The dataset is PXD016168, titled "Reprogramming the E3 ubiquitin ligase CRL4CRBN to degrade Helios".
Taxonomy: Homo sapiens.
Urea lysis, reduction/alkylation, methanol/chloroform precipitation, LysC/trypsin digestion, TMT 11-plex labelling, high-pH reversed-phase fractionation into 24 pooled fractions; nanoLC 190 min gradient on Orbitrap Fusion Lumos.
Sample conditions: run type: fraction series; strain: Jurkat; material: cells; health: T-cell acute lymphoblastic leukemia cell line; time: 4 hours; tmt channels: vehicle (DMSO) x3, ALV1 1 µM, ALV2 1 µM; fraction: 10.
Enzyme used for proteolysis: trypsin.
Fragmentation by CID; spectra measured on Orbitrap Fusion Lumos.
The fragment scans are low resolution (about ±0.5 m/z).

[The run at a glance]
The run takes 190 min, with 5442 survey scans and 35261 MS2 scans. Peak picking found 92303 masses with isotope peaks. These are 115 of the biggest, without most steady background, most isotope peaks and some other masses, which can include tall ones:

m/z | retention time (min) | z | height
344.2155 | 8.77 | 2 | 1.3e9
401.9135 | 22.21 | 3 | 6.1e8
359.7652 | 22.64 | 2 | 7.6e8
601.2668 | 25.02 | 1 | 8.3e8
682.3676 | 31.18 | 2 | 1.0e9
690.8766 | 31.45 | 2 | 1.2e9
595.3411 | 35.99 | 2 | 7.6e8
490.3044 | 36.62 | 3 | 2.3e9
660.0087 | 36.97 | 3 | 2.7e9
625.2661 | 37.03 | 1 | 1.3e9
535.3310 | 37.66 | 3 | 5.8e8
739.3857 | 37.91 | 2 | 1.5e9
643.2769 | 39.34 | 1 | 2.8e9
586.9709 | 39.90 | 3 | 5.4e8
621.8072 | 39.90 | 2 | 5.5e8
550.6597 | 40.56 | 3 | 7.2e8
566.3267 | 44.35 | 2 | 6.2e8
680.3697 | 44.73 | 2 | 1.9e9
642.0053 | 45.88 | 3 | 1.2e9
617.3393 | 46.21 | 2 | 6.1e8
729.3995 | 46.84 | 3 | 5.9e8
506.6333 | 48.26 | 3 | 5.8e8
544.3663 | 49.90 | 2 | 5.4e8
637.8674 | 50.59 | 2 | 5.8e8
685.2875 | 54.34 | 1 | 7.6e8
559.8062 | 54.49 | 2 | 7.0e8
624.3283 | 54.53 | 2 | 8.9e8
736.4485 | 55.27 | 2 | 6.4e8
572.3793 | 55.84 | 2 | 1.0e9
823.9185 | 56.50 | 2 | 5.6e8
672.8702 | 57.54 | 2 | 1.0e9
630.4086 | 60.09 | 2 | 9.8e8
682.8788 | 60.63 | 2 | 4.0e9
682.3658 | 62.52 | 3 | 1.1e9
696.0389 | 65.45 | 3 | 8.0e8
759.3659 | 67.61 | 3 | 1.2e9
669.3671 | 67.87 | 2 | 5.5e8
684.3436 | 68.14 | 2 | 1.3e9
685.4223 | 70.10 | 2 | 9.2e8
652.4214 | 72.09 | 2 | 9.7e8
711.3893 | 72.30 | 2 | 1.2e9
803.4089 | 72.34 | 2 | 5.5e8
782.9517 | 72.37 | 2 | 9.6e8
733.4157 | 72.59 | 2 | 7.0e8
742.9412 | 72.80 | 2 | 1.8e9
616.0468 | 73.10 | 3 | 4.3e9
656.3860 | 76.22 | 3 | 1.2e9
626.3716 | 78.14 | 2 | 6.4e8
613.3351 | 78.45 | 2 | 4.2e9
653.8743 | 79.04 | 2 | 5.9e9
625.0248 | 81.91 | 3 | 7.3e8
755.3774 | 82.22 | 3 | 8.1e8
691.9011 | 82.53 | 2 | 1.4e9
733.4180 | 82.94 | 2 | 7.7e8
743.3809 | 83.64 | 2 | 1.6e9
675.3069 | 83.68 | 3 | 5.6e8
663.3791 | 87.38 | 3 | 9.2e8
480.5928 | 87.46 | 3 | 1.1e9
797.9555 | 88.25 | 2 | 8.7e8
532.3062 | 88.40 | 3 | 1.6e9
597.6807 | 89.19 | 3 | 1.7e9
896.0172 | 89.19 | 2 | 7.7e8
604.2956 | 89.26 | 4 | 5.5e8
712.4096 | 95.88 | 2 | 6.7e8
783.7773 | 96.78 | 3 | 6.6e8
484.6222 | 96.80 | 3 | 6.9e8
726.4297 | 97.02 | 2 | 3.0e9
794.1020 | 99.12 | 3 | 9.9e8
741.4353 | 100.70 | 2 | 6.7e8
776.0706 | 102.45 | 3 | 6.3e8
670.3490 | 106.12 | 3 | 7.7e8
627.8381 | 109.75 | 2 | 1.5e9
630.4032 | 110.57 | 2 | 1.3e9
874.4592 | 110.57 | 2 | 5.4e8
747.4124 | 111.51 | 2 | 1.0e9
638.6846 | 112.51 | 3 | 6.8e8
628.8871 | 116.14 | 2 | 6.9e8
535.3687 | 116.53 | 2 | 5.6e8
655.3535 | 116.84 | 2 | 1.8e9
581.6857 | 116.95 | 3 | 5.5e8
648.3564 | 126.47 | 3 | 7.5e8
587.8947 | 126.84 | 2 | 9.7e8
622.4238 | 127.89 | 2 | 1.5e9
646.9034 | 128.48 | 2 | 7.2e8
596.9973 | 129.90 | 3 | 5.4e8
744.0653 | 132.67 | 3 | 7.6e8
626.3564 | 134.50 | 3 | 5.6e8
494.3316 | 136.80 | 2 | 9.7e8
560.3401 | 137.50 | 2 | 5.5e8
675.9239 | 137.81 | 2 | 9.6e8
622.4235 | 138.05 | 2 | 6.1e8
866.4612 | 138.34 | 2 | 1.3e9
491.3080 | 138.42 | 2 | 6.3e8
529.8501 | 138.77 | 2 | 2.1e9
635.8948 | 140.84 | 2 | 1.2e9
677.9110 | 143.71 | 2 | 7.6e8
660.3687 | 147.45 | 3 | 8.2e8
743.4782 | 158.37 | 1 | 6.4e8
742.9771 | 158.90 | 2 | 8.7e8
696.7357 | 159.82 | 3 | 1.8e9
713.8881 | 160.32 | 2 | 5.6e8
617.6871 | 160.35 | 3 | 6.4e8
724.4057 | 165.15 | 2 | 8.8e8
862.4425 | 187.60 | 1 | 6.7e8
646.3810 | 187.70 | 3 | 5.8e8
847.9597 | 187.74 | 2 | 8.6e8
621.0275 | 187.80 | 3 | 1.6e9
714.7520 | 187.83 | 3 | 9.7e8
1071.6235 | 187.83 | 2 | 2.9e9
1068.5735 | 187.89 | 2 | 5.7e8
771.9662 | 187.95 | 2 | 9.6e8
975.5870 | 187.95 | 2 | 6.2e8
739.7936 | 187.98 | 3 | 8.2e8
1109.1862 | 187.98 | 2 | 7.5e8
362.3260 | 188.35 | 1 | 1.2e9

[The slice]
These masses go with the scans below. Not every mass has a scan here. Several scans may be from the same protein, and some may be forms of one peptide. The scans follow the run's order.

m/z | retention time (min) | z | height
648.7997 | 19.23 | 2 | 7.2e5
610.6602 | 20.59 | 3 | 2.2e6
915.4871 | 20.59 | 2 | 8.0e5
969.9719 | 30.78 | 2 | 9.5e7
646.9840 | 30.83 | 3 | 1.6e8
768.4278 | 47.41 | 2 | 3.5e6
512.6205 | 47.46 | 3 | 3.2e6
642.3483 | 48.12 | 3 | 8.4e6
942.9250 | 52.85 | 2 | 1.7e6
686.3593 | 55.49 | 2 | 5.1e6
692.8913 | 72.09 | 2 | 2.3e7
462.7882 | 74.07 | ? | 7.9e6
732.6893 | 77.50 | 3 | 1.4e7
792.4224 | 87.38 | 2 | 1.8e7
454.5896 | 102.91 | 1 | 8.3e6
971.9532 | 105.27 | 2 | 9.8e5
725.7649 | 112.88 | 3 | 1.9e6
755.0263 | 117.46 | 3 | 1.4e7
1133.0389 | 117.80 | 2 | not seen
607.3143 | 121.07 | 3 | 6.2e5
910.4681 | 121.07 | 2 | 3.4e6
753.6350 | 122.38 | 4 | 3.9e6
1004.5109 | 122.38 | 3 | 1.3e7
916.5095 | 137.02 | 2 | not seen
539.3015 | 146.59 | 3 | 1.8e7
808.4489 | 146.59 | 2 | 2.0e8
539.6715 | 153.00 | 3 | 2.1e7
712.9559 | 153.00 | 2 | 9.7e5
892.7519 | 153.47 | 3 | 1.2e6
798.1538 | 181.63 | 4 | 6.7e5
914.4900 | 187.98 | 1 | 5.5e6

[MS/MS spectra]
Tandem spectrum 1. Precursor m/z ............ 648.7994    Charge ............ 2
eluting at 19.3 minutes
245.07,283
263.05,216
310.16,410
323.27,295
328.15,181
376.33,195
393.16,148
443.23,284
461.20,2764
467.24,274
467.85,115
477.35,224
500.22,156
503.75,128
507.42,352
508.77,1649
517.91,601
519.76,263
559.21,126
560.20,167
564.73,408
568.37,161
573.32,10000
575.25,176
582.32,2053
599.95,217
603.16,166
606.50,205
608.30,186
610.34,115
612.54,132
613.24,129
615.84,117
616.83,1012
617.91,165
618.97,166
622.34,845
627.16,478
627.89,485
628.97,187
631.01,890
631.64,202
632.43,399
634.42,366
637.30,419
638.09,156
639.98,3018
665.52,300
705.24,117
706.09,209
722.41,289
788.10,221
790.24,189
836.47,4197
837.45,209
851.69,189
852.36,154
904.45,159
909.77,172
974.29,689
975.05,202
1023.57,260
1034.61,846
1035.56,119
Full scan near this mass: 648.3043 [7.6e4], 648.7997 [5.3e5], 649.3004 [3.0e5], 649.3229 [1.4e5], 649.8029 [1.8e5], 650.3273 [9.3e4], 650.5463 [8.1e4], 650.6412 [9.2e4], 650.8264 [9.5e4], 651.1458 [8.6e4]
Fragment matches: 245.07 (y2-H2O); 263.05 (y2); 443.23 (y4-H2O); 461.20 (y4); 507.42 (b2); 632.43 (y6); 637.30 (a4); 639.98 (precursor-H2O 2+); 665.52 (b4); 722.41 (b5); 836.47 (b6); 837.45 (b6 isotope); 1034.61 (b8); 1035.56 (b8 isotope)
Interpretation: [+229.1629]-YNTGGNPTED
P(correct): 0.99

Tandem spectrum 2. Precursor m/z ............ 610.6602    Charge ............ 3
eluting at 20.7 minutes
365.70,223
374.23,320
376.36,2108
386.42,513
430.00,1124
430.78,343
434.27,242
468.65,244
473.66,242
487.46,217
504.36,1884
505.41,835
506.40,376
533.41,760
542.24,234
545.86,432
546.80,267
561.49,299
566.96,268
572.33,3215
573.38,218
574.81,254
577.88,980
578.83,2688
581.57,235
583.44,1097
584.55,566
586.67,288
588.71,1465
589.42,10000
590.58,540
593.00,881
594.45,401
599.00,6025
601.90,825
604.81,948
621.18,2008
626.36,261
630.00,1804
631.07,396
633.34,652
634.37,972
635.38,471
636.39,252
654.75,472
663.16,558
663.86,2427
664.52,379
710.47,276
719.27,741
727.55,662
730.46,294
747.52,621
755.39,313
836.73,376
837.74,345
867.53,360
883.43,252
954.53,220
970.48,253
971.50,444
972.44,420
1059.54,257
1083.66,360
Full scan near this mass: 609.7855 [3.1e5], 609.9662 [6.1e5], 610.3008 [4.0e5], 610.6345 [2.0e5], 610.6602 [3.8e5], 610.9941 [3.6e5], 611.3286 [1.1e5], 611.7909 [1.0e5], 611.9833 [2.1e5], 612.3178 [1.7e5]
Fragment matches: 376.36 (y1); 504.36 (y2); 505.41 (y2 isotope); 572.33 (b4); 573.38 (b4 isotope); 599.00 (b10 2+); 604.81 (precursor-H2O 3+); 630.00 (y9 2+); 633.34 (y3); 663.86 (b11 2+); 747.52 (y4); 867.53 (b7); 954.53 (b8); 1083.66 (b9)
Interpretation: [+229.1629]-SGPTPPTSENEQK[+229.1629]
P(correct): 0.99

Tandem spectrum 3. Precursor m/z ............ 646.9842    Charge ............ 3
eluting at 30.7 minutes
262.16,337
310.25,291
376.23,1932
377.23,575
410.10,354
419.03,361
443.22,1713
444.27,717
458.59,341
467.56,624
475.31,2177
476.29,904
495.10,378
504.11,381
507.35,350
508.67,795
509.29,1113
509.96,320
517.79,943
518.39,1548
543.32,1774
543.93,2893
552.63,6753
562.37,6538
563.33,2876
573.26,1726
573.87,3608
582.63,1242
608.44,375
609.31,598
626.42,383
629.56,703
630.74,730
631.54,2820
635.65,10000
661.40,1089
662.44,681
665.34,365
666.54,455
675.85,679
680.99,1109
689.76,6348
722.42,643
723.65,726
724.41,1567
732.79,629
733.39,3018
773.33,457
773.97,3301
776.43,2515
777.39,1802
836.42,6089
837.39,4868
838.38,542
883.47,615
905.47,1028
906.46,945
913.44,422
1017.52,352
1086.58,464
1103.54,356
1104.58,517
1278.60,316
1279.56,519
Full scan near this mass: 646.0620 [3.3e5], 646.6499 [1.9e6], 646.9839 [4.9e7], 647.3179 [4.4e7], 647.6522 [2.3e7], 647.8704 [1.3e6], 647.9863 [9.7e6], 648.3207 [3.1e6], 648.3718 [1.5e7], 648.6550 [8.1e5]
Compared with scan 1, the neutral mass is about 642.35 Da heavier. Recurring here: scan 1's b2, b4, b5 and b6. Moved by the same mass: that scan's y2 to 905.47 (y8 here), y4 to 1103.54 (y10 here).
Fragment matches: 262.16 (y2); 376.23 (y3); 377.23 (y3 isotope); 475.31 (y4); 476.29 (y4 isotope); 507.35 (b2); 517.79 (b8 2+); 543.32 (y10-H2O 2+); 552.63 (y10 2+); 562.37 (y5); 563.33 (y5 isotope); 573.26 (b9-H2O 2+); 582.63 (b9 2+); 608.44 (b3); 609.31 (y11 2+); 661.40 (y6); 665.34 (b4); 666.54 (y13 2+); 689.76 (b11 2+); 722.42 (b5); 732.79 (b12 2+); 773.97 (y15 2+); 776.43 (y7); 836.42 (b6); 905.47 (y8); 1017.52 (b8-NH3); 1086.58 (y10-NH3); 1103.54 (y10); 1278.60 (b10)
Interpretation: [+229.1629]-YNTGGNPTEDVSVNSR
P(correct): 0.99

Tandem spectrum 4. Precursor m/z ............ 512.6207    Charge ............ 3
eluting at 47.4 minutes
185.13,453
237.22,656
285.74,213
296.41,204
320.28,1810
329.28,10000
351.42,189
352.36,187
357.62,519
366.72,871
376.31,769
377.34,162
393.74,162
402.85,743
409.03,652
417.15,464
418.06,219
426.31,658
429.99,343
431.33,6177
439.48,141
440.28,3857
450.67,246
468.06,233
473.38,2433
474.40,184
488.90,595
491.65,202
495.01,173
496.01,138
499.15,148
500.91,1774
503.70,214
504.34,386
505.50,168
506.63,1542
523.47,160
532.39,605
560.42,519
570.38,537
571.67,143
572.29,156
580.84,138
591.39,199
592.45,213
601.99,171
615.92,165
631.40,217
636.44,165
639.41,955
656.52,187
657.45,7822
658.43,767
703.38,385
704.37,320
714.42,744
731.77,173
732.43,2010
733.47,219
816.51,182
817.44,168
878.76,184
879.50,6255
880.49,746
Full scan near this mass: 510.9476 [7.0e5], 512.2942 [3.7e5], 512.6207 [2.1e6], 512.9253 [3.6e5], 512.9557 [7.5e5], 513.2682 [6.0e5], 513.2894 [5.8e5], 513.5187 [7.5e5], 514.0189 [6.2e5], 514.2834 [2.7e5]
Fragment matches: 237.22 (y2 2+); 329.28 (y4 2+); 366.72 (b5 2+); 376.31 (y1); 377.34 (y1 isotope); 402.85 (y5 2+); 431.33 (b6-H2O 2+); 440.28 (b6 2+); 473.38 (y2); 474.40 (y2 isotope); 488.90 (b7 2+); 506.63 (precursor-H2O 3+); 532.39 (b8 2+); 560.42 (y3); 631.40 (b4); 639.41 (y4-H2O); 657.45 (y4); 658.43 (y4 isotope); 714.42 (b5-H2O); 732.43 (b5); 733.47 (b5 isotope); 879.50 (b6); 880.49 (b6 isotope)
Interpretation: [+229.1629]-GTENTFPSPK[+229.1629]
P(correct): 0.99

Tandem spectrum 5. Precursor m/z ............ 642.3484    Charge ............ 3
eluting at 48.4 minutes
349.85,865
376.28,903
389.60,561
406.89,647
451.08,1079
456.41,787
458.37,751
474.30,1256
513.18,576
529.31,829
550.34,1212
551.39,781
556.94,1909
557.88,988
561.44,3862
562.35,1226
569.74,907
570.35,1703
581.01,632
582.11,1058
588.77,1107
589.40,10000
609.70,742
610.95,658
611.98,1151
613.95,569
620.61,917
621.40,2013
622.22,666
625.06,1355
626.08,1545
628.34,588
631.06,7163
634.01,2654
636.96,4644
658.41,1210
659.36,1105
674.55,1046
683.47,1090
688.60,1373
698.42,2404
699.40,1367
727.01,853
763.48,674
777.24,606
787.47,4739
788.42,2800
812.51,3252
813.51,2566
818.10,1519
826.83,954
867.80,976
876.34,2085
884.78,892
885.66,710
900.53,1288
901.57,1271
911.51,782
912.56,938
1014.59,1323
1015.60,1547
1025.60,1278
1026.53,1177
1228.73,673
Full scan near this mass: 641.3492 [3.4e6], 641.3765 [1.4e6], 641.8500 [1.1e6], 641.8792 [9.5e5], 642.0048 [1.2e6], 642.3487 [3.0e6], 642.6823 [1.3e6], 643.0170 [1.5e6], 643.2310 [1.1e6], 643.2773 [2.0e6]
Fragment matches: 349.85 (y6 2+); 406.89 (y7 2+); 458.37 (b2); 474.30 (y4); 529.31 (b3); 561.44 (y5); 562.35 (y5 isotope); 569.74 (y10 2+); 658.41 (b4); 698.42 (y6); 699.40 (y6 isotope); 777.24 (b12 2+); 787.47 (b5); 788.42 (b5 isotope); 812.51 (y7); 876.34 (b14 2+); 900.53 (b6); 911.51 (y8); 1014.59 (b7); 1025.60 (y9)
Interpretation: [+229.1629]-EVAEELNVNHSTVVR
P(correct): 0.99

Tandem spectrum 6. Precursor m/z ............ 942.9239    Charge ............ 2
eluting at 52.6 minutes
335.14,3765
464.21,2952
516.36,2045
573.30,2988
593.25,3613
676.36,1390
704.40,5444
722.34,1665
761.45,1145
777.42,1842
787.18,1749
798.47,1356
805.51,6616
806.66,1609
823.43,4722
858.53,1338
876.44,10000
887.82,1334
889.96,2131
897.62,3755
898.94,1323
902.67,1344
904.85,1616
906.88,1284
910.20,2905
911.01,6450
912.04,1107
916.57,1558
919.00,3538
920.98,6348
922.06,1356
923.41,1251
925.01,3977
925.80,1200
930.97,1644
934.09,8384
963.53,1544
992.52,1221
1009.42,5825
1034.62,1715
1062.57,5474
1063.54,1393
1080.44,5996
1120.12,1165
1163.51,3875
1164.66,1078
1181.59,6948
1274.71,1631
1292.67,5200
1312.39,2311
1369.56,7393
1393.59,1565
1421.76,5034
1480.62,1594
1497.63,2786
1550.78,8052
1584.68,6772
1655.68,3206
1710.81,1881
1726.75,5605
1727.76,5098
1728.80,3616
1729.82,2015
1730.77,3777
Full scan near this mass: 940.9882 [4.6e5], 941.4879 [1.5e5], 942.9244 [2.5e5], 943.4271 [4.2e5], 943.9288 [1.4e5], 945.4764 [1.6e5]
Fragment matches: 335.14 (y2); 464.21 (y3); 516.36 (b3); 573.30 (b4); 593.25 (y4); 676.36 (a5); 704.40 (b5); 722.34 (y5); 777.42 (a6); 805.51 (b6); 806.66 (b6 isotope); 823.43 (y6); 858.53 (b7-H2O); 876.44 (b7); 934.09 (precursor-H2O 2+); 1009.42 (y7); 1062.57 (b8); 1063.54 (b8 isotope); 1080.44 (y8); 1163.51 (b9); 1164.66 (b9 isotope); 1181.59 (y9); 1274.71 (b10-H2O); 1292.67 (b10); 1369.56 (y11); 1421.76 (b11); 1480.62 (y12-NH3); 1497.63 (y12); 1550.78 (b12); 1584.68 (y13); 1710.81 (b13)
Interpretation: [+229.1629]-ASQGMTAWTEEEC[+57.0215]R
P(correct): 0.99

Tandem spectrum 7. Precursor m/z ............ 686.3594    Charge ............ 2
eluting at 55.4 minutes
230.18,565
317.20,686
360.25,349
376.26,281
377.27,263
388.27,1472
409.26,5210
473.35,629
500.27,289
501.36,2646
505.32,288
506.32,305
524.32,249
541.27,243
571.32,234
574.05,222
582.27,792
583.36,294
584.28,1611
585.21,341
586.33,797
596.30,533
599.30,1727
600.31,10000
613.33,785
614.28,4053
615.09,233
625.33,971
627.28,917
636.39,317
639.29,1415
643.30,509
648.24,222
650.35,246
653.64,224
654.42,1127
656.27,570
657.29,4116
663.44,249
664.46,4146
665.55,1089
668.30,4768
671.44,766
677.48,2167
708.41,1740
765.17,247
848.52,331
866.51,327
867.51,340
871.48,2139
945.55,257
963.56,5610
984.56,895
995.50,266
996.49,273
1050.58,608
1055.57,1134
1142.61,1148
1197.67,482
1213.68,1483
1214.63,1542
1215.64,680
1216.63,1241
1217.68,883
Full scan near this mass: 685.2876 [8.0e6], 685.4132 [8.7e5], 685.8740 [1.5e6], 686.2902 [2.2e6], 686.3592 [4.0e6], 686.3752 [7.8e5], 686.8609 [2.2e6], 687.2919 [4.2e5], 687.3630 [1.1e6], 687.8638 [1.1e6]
Fragment matches: 317.20 (b1); 360.25 (a2); 388.27 (b2); 409.26 (y3); 473.35 (a3); 501.36 (b3); 506.32 (y4-H2O); 524.32 (y4); 636.39 (a4); 664.46 (b4); 665.55 (b4 isotope); 677.48 (precursor-H2O 2+); 708.41 (y6); 848.52 (b6); 871.48 (y7); 945.55 (b7-H2O); 963.56 (b7); 984.56 (y8); 1050.58 (b8); 1055.57 (y9); 1197.67 (b9)
Interpretation: [+229.1629]-SAIYPSDSFR
P(correct): 0.99

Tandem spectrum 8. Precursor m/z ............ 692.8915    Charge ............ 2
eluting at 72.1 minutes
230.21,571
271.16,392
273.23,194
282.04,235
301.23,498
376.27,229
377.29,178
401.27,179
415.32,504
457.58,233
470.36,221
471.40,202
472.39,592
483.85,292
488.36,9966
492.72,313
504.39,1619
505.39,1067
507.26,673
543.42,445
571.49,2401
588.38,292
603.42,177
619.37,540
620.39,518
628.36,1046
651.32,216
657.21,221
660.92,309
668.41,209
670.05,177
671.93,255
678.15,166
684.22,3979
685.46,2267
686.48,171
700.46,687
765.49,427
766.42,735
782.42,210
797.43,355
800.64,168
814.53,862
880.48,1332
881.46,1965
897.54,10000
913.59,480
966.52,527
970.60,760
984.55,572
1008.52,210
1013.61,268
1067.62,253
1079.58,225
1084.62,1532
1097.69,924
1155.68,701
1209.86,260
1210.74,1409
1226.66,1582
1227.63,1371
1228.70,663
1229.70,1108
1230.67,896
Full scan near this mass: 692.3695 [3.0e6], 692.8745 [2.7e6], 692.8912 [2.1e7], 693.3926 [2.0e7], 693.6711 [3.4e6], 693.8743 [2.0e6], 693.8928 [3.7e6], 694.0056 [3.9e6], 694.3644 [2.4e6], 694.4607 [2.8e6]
Fragment matches: 271.16 (y2-NH3); 273.23 (a1); 301.23 (b1); 401.27 (y3); 415.32 (b2); 470.36 (y4-H2O); 472.39 (b3); 488.36 (y4); 543.42 (a4); 571.49 (b4); 603.42 (y5); 668.41 (b5-NH3); 684.22 (precursor-H2O 2+); 685.46 (b5); 686.48 (b5 isotope); 700.46 (y6); 765.49 (b6-NH3); 782.42 (b6); 797.43 (y7-NH3); 814.53 (y7); 880.48 (b7-NH3); 897.54 (b7); 913.59 (y8); 966.52 (b8-H2O); 970.60 (y9); 984.55 (b8); 1067.62 (y10-NH3); 1079.58 (b9-H2O); 1084.62 (y10); 1097.69 (b9); 1210.74 (b10)
Interpretation: [+229.1629]-ANGVNPDSLLR
P(correct): 0.99

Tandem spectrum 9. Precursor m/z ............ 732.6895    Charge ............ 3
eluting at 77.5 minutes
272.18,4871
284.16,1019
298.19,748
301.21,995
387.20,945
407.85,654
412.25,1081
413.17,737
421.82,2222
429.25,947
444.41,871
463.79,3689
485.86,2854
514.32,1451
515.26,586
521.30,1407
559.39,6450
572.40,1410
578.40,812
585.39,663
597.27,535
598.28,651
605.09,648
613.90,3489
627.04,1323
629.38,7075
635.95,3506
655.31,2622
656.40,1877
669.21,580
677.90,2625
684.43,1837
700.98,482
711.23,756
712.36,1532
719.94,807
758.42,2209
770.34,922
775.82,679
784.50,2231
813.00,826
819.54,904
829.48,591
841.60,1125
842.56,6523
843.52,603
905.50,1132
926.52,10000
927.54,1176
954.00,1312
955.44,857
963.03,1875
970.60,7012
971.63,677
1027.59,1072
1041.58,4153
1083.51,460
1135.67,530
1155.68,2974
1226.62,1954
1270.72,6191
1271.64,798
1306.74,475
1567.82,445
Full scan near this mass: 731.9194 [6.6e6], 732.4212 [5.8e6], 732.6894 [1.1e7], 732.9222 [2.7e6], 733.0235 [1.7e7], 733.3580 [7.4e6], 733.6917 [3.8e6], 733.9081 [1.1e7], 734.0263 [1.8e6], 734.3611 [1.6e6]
Fragment matches: 272.18 (y2); 387.20 (y3); 421.82 (b5 2+); 444.41 (b2); 463.79 (y9 2+); 485.86 (b6 2+); 514.32 (b7 2+); 521.30 (y10 2+); 559.39 (b3); 572.40 (y5); 578.40 (b8 2+); 585.39 (y11 2+); 605.09 (y12-H2O 2+); 613.90 (y12 2+); 627.04 (b9-H2O 2+); 629.38 (y6); 635.95 (b9 2+); 677.90 (y13 2+); 684.43 (b10 2+); 719.94 (b11 2+); 758.42 (y7); 784.50 (b12 2+); 813.00 (b13 2+); 819.54 (y15 2+); 829.48 (y8); 841.60 (b14 2+); 842.56 (b5); 843.52 (b5 isotope); 905.50 (b15 2+); 926.52 (y9); 927.54 (y9 isotope); 954.00 (b16-H2O 2+); 963.03 (b16 2+); 970.60 (b6); 971.63 (b6 isotope); 1027.59 (b7); 1041.58 (y10); 1155.68 (b8); 1226.62 (y12); 1270.72 (b9); 1271.64 (b9 isotope); 1567.82 (b12)
Interpretation: [+229.1629]-TLDPWQGQDPAEGGQDPR
P(correct): 0.99

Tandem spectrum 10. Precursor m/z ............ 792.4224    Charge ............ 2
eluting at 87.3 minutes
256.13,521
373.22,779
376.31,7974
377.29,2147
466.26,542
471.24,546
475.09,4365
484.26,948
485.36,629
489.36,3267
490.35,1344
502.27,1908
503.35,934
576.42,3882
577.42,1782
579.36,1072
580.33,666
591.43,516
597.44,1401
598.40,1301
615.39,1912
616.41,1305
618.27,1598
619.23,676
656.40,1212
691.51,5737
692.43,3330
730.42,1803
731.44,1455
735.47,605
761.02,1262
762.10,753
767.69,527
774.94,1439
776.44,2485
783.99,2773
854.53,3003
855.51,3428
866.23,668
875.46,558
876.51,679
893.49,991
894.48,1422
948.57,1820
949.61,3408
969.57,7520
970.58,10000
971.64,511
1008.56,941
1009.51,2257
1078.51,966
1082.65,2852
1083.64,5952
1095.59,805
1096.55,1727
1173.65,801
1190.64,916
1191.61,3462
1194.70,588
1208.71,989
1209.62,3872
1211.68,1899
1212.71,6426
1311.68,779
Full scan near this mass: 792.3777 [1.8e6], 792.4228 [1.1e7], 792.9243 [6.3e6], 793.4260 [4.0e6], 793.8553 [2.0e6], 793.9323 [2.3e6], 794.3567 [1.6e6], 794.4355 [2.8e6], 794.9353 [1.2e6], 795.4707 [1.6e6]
Fragment matches: 256.13 (b3-H2O); 373.22 (b4); 376.31 (y1); 377.29 (y1 isotope); 471.24 (y2-H2O); 484.26 (b5-H2O); 489.36 (y2); 490.35 (y2 isotope); 502.27 (b5); 576.42 (y3); 577.42 (y3 isotope); 597.44 (b6-H2O or y8-H2O 2+); 615.39 (b6); 691.51 (y4); 692.43 (y4 isotope); 730.42 (b7); 854.53 (y5); 875.46 (b8-H2O); 876.51 (b8-NH3); 893.49 (b8); 969.57 (y6); 1008.56 (b9); 1082.65 (y7); 1095.59 (b10); 1190.64 (b11-H2O); 1194.70 (y8-NH3); 1208.71 (b11); 1211.68 (y8)
Interpretation: TTAVEIDYDSLK[+229.1629]
P(correct): 0.99

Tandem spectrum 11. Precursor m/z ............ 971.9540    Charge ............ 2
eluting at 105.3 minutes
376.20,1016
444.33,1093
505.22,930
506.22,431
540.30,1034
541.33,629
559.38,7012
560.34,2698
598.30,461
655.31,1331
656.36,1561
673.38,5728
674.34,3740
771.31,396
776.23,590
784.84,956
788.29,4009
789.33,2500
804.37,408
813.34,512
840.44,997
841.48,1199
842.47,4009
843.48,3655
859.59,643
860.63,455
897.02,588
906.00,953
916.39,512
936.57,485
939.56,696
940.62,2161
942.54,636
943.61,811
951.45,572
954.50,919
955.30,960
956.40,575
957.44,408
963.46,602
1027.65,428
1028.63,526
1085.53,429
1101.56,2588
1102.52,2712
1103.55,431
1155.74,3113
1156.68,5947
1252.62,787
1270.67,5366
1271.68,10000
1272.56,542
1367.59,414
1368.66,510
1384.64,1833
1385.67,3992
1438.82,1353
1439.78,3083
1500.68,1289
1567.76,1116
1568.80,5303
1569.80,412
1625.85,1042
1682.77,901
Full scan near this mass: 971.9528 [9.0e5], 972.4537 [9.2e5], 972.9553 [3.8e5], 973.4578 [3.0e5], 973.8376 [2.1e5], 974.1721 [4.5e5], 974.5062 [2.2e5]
Relative to scan 9, the neutral mass is about 253.15 Da lighter. Shared peaks include that scan's b2, b3, b5, b7, b8, b9 and b12. Moved by the same mass: scan 9's y6 to 376.20 (y4 here), y7 to 505.22 (y5 here), y9 to 673.38 (y7 here), y10 to 788.29 (y8 here).
Fragment matches: 376.20 (y4); 444.33 (b2); 505.22 (y5); 559.38 (b3); 560.34 (b3 isotope); 655.31 (y7-H2O); 656.36 (b4); 673.38 (y7); 771.31 (y8-NH3); 788.29 (y8); 789.33 (y8 isotope); 842.47 (b5); 916.39 (y9); 942.54 (a6); 955.30 (y10-H2O); 1027.65 (b7); 1101.56 (y11); 1155.74 (b8); 1252.62 (b9-H2O); 1270.67 (b9); 1384.64 (y13); 1438.82 (b11); 1567.76 (b12)
Interpretation: [+229.1629]-TLDPWQGQDPAEGGQD
P(correct): 0.99

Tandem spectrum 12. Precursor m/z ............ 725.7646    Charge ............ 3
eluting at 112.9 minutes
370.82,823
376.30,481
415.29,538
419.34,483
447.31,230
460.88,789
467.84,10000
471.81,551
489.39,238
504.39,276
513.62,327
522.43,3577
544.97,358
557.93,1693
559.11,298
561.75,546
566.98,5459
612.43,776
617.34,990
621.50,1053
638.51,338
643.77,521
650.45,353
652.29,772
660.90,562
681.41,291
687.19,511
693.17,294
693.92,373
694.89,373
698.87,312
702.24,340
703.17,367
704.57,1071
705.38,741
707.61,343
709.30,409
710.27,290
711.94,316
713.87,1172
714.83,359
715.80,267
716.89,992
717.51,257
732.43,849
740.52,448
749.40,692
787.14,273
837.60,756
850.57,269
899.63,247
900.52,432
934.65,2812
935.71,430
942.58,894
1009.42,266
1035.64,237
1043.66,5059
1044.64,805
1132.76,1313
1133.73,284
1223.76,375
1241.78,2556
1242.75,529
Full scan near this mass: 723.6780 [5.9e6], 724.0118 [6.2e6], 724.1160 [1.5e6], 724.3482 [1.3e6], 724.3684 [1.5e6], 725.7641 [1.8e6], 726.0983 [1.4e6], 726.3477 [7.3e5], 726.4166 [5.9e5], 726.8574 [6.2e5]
Fragment matches: 370.82 (y5 2+); 376.30 (y1); 419.34 (y6 2+); 447.31 (y2); 467.84 (y7 2+); 489.39 (a3); 522.43 (b8 2+); 557.93 (y9-H2O 2+); 566.98 (y9 2+); 617.34 (y10 2+); 621.50 (b10 2+); 732.43 (b5); 740.52 (y5); 837.60 (y6); 900.52 (b16 2+); 934.65 (y7); 935.71 (y7 isotope); 942.58 (b7); 1035.64 (y8); 1043.66 (b8); 1044.64 (b8 isotope); 1132.76 (y9); 1133.73 (y9 isotope); 1223.76 (b10-H2O); 1241.78 (b10); 1242.75 (b10 isotope)
Interpretation: [+229.1629]-VTSTNPLTPTPPPPVAK[+229.1629]
P(correct): 0.99

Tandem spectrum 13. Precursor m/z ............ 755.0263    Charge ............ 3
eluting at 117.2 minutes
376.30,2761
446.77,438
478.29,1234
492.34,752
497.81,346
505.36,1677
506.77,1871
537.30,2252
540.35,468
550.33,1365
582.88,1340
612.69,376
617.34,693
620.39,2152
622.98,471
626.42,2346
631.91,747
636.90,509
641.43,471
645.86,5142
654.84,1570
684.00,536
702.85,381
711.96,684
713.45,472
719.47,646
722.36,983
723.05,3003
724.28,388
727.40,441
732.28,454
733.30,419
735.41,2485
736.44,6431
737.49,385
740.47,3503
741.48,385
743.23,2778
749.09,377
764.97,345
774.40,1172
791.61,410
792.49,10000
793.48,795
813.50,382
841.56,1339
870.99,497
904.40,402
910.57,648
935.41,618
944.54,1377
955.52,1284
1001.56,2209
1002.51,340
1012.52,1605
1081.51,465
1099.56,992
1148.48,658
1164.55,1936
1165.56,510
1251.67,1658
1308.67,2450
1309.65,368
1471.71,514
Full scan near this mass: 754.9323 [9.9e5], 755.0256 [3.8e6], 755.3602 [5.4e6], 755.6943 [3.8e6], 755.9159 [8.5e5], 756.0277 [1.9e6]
Fragment matches: 376.30 (y1); 478.29 (y6 2+); 497.81 (y7-H2O 2+); 505.36 (y2); 506.77 (y7 2+); 540.35 (b2); 550.33 (y8 2+); 582.88 (b7 2+); 617.34 (b8-H2O 2+); 620.39 (y3); 622.98 (y9-H2O 2+); 626.42 (b8 2+); 631.91 (y9 2+); 641.43 (b3); 645.86 (b9-H2O 2+); 654.84 (b9 2+); 702.85 (y10-H2O 2+); 711.96 (y10 2+); 722.36 (b4-H2O); 727.40 (b10-H2O 2+); 735.41 (y4); 736.44 (b10 2+); 740.47 (b4); 741.48 (b4 isotope); 764.97 (b11 2+); 774.40 (y5-H2O); 792.49 (y5); 793.48 (y5 isotope); 841.56 (b5); 870.99 (b13-H2O 2+); 935.41 (b14-H2O 2+); 944.54 (b14 2+); 955.52 (y6); 1001.56 (b6); 1002.51 (b6 isotope); 1012.52 (y7); 1081.51 (y8-H2O); 1099.56 (y8); 1164.55 (b7); 1165.56 (b7 isotope); 1251.67 (b8); 1308.67 (b9); 1309.65 (b9 isotope); 1471.71 (b10)
Interpretation: [+229.1629]-YFTVTC[+57.0215]YSGYGDDEK[+229.1629]
P(correct): 0.99

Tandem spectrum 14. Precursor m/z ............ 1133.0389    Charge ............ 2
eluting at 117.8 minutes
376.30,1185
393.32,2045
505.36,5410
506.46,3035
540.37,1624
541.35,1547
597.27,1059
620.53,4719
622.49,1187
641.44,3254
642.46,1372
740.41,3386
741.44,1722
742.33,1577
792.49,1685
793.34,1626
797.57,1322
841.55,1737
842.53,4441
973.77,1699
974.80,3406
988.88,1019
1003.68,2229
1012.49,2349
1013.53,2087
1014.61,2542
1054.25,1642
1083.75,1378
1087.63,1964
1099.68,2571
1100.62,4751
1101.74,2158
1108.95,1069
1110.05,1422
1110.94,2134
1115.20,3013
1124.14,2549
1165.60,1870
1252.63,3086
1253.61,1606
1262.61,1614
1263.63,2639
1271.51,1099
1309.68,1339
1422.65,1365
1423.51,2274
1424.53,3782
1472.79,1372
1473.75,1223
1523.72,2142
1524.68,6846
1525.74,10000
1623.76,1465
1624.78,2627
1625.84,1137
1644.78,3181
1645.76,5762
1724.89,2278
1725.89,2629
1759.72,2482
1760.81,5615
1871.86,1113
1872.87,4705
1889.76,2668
Fragment matches: 376.30 (y1); 393.32 (b1); 505.36 (y2); 540.37 (b2); 620.53 (y3); 641.44 (b3); 642.46 (b3 isotope); 740.41 (b4); 741.44 (b4 isotope); 792.49 (y5); 841.55 (b5); 1012.49 (y7); 1099.68 (y8); 1262.61 (y9); 1422.65 (y10); 1523.72 (y11)
Interpretation: [+229.1629]-YFTVTC[+57.0215]YSGYGDDEK[+229.1629] via the M+2 peak
P(correct): 0.99

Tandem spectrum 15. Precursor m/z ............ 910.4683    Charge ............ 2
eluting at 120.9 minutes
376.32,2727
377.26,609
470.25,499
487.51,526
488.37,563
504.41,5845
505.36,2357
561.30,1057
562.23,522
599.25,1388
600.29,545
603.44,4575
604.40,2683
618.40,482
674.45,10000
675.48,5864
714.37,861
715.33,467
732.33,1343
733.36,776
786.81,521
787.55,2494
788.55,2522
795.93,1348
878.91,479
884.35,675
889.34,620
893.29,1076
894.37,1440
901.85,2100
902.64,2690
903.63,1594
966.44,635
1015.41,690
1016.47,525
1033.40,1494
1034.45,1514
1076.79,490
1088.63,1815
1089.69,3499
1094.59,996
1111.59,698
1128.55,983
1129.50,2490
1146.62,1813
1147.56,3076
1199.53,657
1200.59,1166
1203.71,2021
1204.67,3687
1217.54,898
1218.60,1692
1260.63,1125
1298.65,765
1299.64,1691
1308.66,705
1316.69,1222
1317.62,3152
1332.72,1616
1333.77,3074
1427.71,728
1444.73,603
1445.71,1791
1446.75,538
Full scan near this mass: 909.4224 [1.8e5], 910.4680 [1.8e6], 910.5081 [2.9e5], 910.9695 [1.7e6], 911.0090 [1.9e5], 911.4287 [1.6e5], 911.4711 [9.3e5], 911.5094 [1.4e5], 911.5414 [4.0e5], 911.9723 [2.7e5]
Fragment matches: 376.32 (y1); 377.26 (y1 isotope); 470.25 (b5-H2O); 488.37 (b5); 504.41 (y2); 505.36 (y2 isotope); 599.25 (b6-H2O); 603.44 (y3); 674.45 (y4); 714.37 (b7-H2O); 732.33 (b7); 733.36 (b7 isotope); 787.55 (y5); 902.64 (y6); 903.63 (y6 isotope); 1015.41 (b9-H2O); 1033.40 (b9); 1088.63 (y7); 1128.55 (b10-H2O); 1146.62 (b10); 1199.53 (b11-H2O); 1203.71 (y8); 1217.54 (b11); 1298.65 (b12-H2O); 1316.69 (b12); 1332.72 (y9); 1444.73 (b13); 1445.71 (y10); 1446.75 (y10 isotope)
Interpretation: TEGSLEDWDIAVQK[+229.1629]
P(correct): 0.99

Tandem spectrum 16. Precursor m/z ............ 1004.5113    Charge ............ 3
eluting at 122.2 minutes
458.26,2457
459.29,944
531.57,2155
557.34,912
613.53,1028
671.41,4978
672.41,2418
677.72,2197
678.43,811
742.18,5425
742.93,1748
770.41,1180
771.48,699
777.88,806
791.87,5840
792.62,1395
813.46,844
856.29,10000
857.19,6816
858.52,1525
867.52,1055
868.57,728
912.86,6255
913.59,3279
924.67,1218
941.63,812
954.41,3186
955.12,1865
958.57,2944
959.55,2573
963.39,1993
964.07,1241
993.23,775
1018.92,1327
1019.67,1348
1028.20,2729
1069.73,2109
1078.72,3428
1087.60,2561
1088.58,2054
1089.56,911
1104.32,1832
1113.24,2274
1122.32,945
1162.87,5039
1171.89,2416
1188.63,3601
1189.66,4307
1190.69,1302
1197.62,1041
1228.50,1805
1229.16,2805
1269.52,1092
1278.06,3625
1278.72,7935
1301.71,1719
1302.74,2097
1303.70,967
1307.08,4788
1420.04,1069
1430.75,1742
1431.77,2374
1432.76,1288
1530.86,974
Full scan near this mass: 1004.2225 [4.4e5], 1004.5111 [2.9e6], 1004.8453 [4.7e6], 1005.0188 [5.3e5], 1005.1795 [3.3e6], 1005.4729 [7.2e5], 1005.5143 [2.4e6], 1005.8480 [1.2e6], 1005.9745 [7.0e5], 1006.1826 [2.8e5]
Fragment matches: 458.26 (y4); 459.29 (y4 isotope); 531.57 (b9 2+); 557.34 (y5); 671.41 (y6 or b5); 742.18 (b12 2+); 770.41 (y7); 771.48 (y7 isotope); 791.87 (b13 2+); 856.29 (b14 2+); 867.52 (b7); 868.57 (b7 isotope); 912.86 (b15 2+); 924.67 (b8); 958.57 (y9); 1087.60 (y10); 1088.58 (y10 isotope); 1188.63 (y11); 1228.50 (b21 2+); 1278.06 (b22 2+); 1301.71 (y12); 1430.75 (y13)
Interpretation: [+229.1629]-AAGLEPVGHYEEVELTETSVNVGPER
P(correct): 0.99

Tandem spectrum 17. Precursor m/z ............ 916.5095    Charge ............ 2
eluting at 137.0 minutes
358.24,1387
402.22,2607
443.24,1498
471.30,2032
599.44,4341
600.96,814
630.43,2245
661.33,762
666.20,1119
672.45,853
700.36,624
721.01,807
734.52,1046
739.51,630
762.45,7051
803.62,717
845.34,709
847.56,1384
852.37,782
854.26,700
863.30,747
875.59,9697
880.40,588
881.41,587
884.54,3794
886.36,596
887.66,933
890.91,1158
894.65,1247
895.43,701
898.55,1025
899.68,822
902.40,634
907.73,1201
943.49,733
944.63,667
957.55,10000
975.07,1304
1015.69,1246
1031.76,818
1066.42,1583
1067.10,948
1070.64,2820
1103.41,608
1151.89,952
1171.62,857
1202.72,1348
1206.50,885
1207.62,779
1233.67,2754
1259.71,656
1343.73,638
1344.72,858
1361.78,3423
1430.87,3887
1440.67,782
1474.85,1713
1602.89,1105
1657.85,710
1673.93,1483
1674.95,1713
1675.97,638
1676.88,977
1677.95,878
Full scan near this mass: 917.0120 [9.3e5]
Fragment matches: 358.24 (b2); 402.22 (y3); 443.24 (a3); 471.30 (b3); 599.44 (b4); 630.43 (y5); 672.45 (y11-H2O 2+); 734.52 (a5); 762.45 (b5); 847.56 (a6); 875.59 (b6); 907.73 (precursor-H2O 2+); 957.55 (y8); 1070.64 (y9); 1202.72 (b9); 1233.67 (y10); 1343.73 (y11-H2O); 1344.72 (y11-NH3); 1361.78 (y11); 1430.87 (b11); 1474.85 (y12); 1657.85 (b13)
Interpretation: [+229.1629]-GAIQYIPTELDQVR
P(correct): 0.99

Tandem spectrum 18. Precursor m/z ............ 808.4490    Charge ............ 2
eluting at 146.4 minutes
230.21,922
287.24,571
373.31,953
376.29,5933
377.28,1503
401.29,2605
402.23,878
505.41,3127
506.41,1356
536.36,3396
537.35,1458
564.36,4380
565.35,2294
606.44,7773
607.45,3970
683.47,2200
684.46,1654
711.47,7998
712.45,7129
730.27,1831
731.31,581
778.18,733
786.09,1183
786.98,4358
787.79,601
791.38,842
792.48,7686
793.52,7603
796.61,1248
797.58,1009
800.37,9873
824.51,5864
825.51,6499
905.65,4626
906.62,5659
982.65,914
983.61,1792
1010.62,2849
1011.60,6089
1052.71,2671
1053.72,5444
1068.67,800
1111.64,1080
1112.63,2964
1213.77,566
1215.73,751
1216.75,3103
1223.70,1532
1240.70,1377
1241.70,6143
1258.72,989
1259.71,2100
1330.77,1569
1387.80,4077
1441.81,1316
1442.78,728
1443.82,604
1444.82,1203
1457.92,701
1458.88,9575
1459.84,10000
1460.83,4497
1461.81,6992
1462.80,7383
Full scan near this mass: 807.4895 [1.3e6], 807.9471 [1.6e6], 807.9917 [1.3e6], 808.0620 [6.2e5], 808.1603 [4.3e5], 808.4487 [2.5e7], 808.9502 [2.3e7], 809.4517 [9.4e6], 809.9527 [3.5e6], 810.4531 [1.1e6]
Fragment matches: 287.24 (b1); 373.31 (a2); 376.29 (y1); 377.28 (y1 isotope); 401.29 (b2); 402.23 (b2 isotope); 505.41 (y2); 506.41 (y2 isotope); 536.36 (a3); 564.36 (b3); 606.44 (y3); 607.45 (y3 isotope); 683.47 (a4); 711.47 (b4); 792.48 (y4); 824.51 (b5); 905.65 (y5); 1010.62 (b6); 1052.71 (y6); 1111.64 (b7); 1215.73 (y7); 1223.70 (b8-NH3); 1240.70 (b8)
Interpretation: [+229.1629]-GNYFLWTEK[+229.1629]
P(correct): 0.99

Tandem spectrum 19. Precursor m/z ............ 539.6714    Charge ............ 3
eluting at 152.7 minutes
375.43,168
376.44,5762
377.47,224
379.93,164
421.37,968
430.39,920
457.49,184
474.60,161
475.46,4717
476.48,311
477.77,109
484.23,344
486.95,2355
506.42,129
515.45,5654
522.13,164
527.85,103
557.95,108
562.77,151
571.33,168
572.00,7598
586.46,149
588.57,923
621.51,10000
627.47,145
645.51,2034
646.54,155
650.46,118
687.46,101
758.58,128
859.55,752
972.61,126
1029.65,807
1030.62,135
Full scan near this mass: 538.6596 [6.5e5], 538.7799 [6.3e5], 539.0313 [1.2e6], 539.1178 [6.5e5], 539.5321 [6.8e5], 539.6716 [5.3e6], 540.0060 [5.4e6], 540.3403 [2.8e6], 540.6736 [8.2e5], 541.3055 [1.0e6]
Fragment matches: 376.44 (y1); 377.47 (y1 isotope); 421.37 (b6-H2O 2+); 430.39 (b6 2+); 475.46 (y2); 476.48 (y2 isotope); 486.95 (b7 2+); 515.45 (b8 2+); 572.00 (b9 2+); 588.57 (y3); 621.51 (b10 2+); 645.51 (y4); 646.54 (y4 isotope); 758.58 (y5); 859.55 (b6); 972.61 (b7); 1029.65 (b8); 1030.62 (b8 isotope)
Interpretation: [+229.1629]-QDLTTALGLVK[+229.1629]
P(correct): 0.99

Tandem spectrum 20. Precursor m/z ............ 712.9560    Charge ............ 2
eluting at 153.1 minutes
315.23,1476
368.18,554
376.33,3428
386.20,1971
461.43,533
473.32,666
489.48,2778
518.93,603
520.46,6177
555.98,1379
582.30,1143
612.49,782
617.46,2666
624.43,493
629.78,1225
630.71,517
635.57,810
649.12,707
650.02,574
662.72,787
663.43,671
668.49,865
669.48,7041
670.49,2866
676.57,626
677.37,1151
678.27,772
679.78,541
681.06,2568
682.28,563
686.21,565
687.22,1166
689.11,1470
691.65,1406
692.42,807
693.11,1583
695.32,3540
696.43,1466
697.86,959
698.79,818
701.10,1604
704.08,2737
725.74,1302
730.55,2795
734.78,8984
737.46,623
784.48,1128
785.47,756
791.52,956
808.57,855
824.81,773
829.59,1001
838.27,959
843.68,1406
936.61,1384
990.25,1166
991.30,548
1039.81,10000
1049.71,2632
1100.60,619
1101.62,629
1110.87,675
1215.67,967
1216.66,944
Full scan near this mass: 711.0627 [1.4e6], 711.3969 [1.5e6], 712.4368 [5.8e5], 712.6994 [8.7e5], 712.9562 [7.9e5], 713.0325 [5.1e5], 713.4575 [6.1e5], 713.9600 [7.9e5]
Fragment matches: 315.23 (b3); 368.18 (b4-H2O); 376.33 (y1); 386.20 (b4); 489.48 (y2); 520.46 (y7 2+); 555.98 (y8 2+); 582.30 (b6); 612.49 (y9 2+); 617.46 (y3); 669.48 (y10 2+); 677.37 (b7-H2O); 695.32 (b7); 696.43 (b7 isotope); 704.08 (precursor-H2O 2+); 730.55 (y4); 791.52 (b8-NH3); 808.57 (b8); 843.68 (y5); 936.61 (b9); 1039.81 (y7); 1049.71 (b10); 1110.87 (y8)
Interpretation: SNLAPVILQLK[+229.1629]
P(correct): 0.99

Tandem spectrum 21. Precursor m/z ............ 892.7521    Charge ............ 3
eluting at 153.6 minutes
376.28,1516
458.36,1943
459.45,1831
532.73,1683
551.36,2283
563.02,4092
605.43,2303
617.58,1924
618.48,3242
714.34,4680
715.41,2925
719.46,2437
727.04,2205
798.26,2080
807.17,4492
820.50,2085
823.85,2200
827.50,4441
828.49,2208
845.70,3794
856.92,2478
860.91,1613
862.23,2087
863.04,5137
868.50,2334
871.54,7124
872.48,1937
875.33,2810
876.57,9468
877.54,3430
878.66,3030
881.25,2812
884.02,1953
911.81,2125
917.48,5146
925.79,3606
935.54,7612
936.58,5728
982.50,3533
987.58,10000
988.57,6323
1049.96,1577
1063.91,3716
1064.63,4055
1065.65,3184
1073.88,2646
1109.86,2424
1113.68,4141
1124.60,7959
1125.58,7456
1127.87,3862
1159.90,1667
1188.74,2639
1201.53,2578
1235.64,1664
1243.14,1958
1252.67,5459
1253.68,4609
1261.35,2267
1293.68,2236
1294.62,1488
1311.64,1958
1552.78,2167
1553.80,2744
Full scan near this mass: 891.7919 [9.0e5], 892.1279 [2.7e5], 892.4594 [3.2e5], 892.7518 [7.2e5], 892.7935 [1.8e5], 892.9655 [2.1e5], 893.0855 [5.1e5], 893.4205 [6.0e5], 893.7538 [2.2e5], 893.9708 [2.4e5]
Fragment matches: 458.36 (b2); 551.36 (y4); 563.02 (y8 2+); 605.43 (b3); 714.34 (y5); 719.46 (b4); 727.04 (y11 2+); 807.17 (y12 2+); 820.50 (b5); 827.50 (y6); 828.49 (y6 isotope); 845.70 (b12 2+); 871.54 (y13 2+); 917.48 (b6-H2O); 925.79 (b13 2+); 935.54 (b6); 936.58 (b6 isotope); 987.58 (y7); 988.57 (y7 isotope); 1063.91 (b15 2+); 1064.63 (b7); 1065.65 (b7 isotope); 1109.86 (y17 2+); 1124.60 (y8); 1127.87 (b16 2+); 1159.90 (y18 2+); 1201.53 (b17 2+); 1235.64 (y9-NH3); 1252.67 (y9); 1253.68 (y9 isotope); 1311.64 (b9); 1552.78 (b11)
Interpretation: [+229.1629]-EVFNTDEC[+57.0215]SIQHC[+57.0215]LYQFTR
P(correct): 0.99

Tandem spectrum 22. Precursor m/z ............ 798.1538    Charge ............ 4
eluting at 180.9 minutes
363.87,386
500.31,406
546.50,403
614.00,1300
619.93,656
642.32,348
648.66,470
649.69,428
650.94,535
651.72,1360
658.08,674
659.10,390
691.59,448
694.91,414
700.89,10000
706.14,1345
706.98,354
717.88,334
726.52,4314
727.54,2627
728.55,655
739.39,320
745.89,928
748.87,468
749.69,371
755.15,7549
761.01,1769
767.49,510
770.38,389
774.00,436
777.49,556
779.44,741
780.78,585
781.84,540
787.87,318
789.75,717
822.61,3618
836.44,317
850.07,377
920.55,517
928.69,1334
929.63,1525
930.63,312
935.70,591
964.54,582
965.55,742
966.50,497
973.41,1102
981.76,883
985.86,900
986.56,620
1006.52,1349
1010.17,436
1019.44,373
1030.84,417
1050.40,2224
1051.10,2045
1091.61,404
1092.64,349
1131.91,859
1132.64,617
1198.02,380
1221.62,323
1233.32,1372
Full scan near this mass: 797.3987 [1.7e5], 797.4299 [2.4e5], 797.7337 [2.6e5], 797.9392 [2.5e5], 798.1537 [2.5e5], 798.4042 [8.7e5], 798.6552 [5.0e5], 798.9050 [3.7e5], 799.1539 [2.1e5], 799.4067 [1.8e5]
Fragment matches: 500.31 (y4); 726.52 (y6); 727.54 (y6 isotope); 755.15 (b18 3+); 761.01 (b12-H2O 2+); 779.44 (y7-H2O); 850.07 (b13 2+); 928.69 (y8); 985.86 (b16 2+); 1050.40 (b17 2+); 1091.61 (y9); 1092.64 (y9 isotope); 1131.91 (b18 2+)
Interpretation: [+229.1629]-ESIHEGAVTHTFC[+57.0215]GTIEYMAPEILVR
P(correct): 0.90

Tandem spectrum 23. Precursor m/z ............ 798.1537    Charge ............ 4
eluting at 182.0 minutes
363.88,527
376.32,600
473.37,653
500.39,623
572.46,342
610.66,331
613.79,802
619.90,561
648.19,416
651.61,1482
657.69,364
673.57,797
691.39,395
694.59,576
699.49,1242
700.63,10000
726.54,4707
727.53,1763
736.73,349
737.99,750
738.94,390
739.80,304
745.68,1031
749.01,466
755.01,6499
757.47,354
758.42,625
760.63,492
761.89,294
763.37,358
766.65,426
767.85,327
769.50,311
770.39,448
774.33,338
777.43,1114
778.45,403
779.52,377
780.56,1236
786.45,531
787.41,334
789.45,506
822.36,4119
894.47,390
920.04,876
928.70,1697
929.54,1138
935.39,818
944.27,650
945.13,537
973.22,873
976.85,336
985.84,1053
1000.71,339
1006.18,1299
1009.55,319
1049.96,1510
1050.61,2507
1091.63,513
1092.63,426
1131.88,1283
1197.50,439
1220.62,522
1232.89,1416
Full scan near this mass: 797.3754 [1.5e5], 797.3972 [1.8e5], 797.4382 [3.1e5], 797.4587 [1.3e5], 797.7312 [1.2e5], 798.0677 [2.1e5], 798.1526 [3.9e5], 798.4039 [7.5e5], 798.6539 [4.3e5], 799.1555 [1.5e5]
The same precursor as scan 22. Shared peaks include that scan's b16 2+, b17 2+, b18 2+, b18 3+, y4, y6 and y9.
Fragment matches: 500.39 (y4); 700.63 (b17 3+); 726.54 (y6); 727.53 (y6 isotope); 755.01 (b18 3+); 780.56 (y7-NH3); 822.36 (b20 3+); 920.04 (b15-H2O 2+); 928.70 (y8 or b15 2+); 935.39 (b7-H2O or b23 3+); 973.22 (b24 3+); 985.84 (b16 2+); 1006.18 (b25 3+); 1049.96 (b17 2+); 1091.63 (y9); 1092.63 (y9 isotope); 1131.88 (b18 2+); 1220.62 (y10); 1232.89 (b20 2+)
Interpretation: [+229.1629]-ESIHEGAVTHTFC[+57.0215]GTIEYMAPEILVR
P(correct): 0.99

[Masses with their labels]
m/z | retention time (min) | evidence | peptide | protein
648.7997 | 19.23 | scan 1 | [+229.1629]-YNTGGNPTED | FYB1
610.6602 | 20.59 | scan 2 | [+229.1629]-SGPTPPTSENEQK[+229.1629] | FYB1
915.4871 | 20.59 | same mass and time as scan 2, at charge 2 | [+229.1629]-SGPTPPTSENEQK[+229.1629] | FYB1
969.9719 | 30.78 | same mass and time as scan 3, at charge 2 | [+229.1629]-YNTGGNPTEDVSVNSR | FYB1
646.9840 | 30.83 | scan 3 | [+229.1629]-YNTGGNPTEDVSVNSR | FYB1
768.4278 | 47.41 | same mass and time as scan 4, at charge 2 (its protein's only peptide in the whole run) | [+229.1629]-GTENTFPSPK[+229.1629] | NDEL1 (rests on one peptide)
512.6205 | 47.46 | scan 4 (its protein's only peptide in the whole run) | [+229.1629]-GTENTFPSPK[+229.1629] | NDEL1 (rests on one peptide)
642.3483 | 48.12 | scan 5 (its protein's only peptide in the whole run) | [+229.1629]-EVAEELNVNHSTVVR | SETMAR (rests on one peptide)
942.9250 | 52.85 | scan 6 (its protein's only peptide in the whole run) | [+229.1629]-ASQGMTAWTEEEC[+57.0215]R | MIER3 (rests on one peptide)
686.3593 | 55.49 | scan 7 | [+229.1629]-SAIYPSDSFR | ARHGEF2
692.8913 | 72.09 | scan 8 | [+229.1629]-ANGVNPDSLLR | INTS2
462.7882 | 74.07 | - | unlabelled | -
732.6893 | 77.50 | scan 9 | [+229.1629]-TLDPWQGQDPAEGGQDPR | PASK
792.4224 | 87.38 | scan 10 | TTAVEIDYDSLK[+229.1629] | FYB1
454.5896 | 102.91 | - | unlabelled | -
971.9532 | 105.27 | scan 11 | [+229.1629]-TLDPWQGQDPAEGGQD | PASK
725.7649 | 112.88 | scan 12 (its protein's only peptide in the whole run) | [+229.1629]-VTSTNPLTPTPPPPVAK[+229.1629] | ASAP2 (rests on one peptide)
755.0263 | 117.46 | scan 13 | [+229.1629]-YFTVTC[+57.0215]YSGYGDDEK[+229.1629] | DNAJC21
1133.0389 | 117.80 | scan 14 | [+229.1629]-YFTVTC[+57.0215]YSGYGDDEK[+229.1629] via the M+2 peak | DNAJC21
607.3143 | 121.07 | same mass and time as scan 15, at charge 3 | TEGSLEDWDIAVQK[+229.1629] | SART3
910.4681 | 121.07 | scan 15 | TEGSLEDWDIAVQK[+229.1629] | SART3
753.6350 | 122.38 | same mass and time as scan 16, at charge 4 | [+229.1629]-AAGLEPVGHYEEVELTETSVNVGPER | RPS6KB2
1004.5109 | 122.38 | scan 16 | [+229.1629]-AAGLEPVGHYEEVELTETSVNVGPER | RPS6KB2
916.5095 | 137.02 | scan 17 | [+229.1629]-GAIQYIPTELDQVR | EIF3M
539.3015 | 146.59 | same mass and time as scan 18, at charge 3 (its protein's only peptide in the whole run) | [+229.1629]-GNYFLWTEK[+229.1629] | GRAP2 (rests on one peptide)
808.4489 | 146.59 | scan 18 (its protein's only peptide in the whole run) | [+229.1629]-GNYFLWTEK[+229.1629] | GRAP2 (rests on one peptide)
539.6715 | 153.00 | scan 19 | [+229.1629]-QDLTTALGLVK[+229.1629] | ARHGEF2
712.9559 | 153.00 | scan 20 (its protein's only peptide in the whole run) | SNLAPVILQLK[+229.1629] | DHX35 (rests on one peptide)
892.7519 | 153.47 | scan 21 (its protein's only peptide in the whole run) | [+229.1629]-EVFNTDEC[+57.0215]SIQHC[+57.0215]LYQFTR | USP16 (rests on one peptide)
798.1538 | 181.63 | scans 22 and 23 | [+229.1629]-ESIHEGAVTHTFC[+57.0215]GTIEYMAPEILVR | RPS6KB2
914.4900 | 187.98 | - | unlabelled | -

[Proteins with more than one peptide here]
- Scans 1, 2, 3 and 10: 4 peptides of FYN-binding protein 1 (FYB1, O15117). These scans cover residues 4-19, 155-167 and 564-575 of its 783 residues.
- Scans 7 and 19: 2 peptides of Rho guanine nucleotide exchange factor 2 (ARHGEF2, Q92974). These scans cover residues 122-131 and 413-423 of its 986 residues.
- Scans 9 and 11: 2 peptides of PAS domain-containing serine/threonine-protein kinase (PASK, Q96RG2). These scans cover residues 421-438 of its 1323 residues.
- Scans 16, 22 and 23: 2 peptides of Ribosomal protein S6 kinase beta-2 (RPS6KB2, Q9UBS0). These scans cover residues 36-61 and 218-243 of its 482 residues.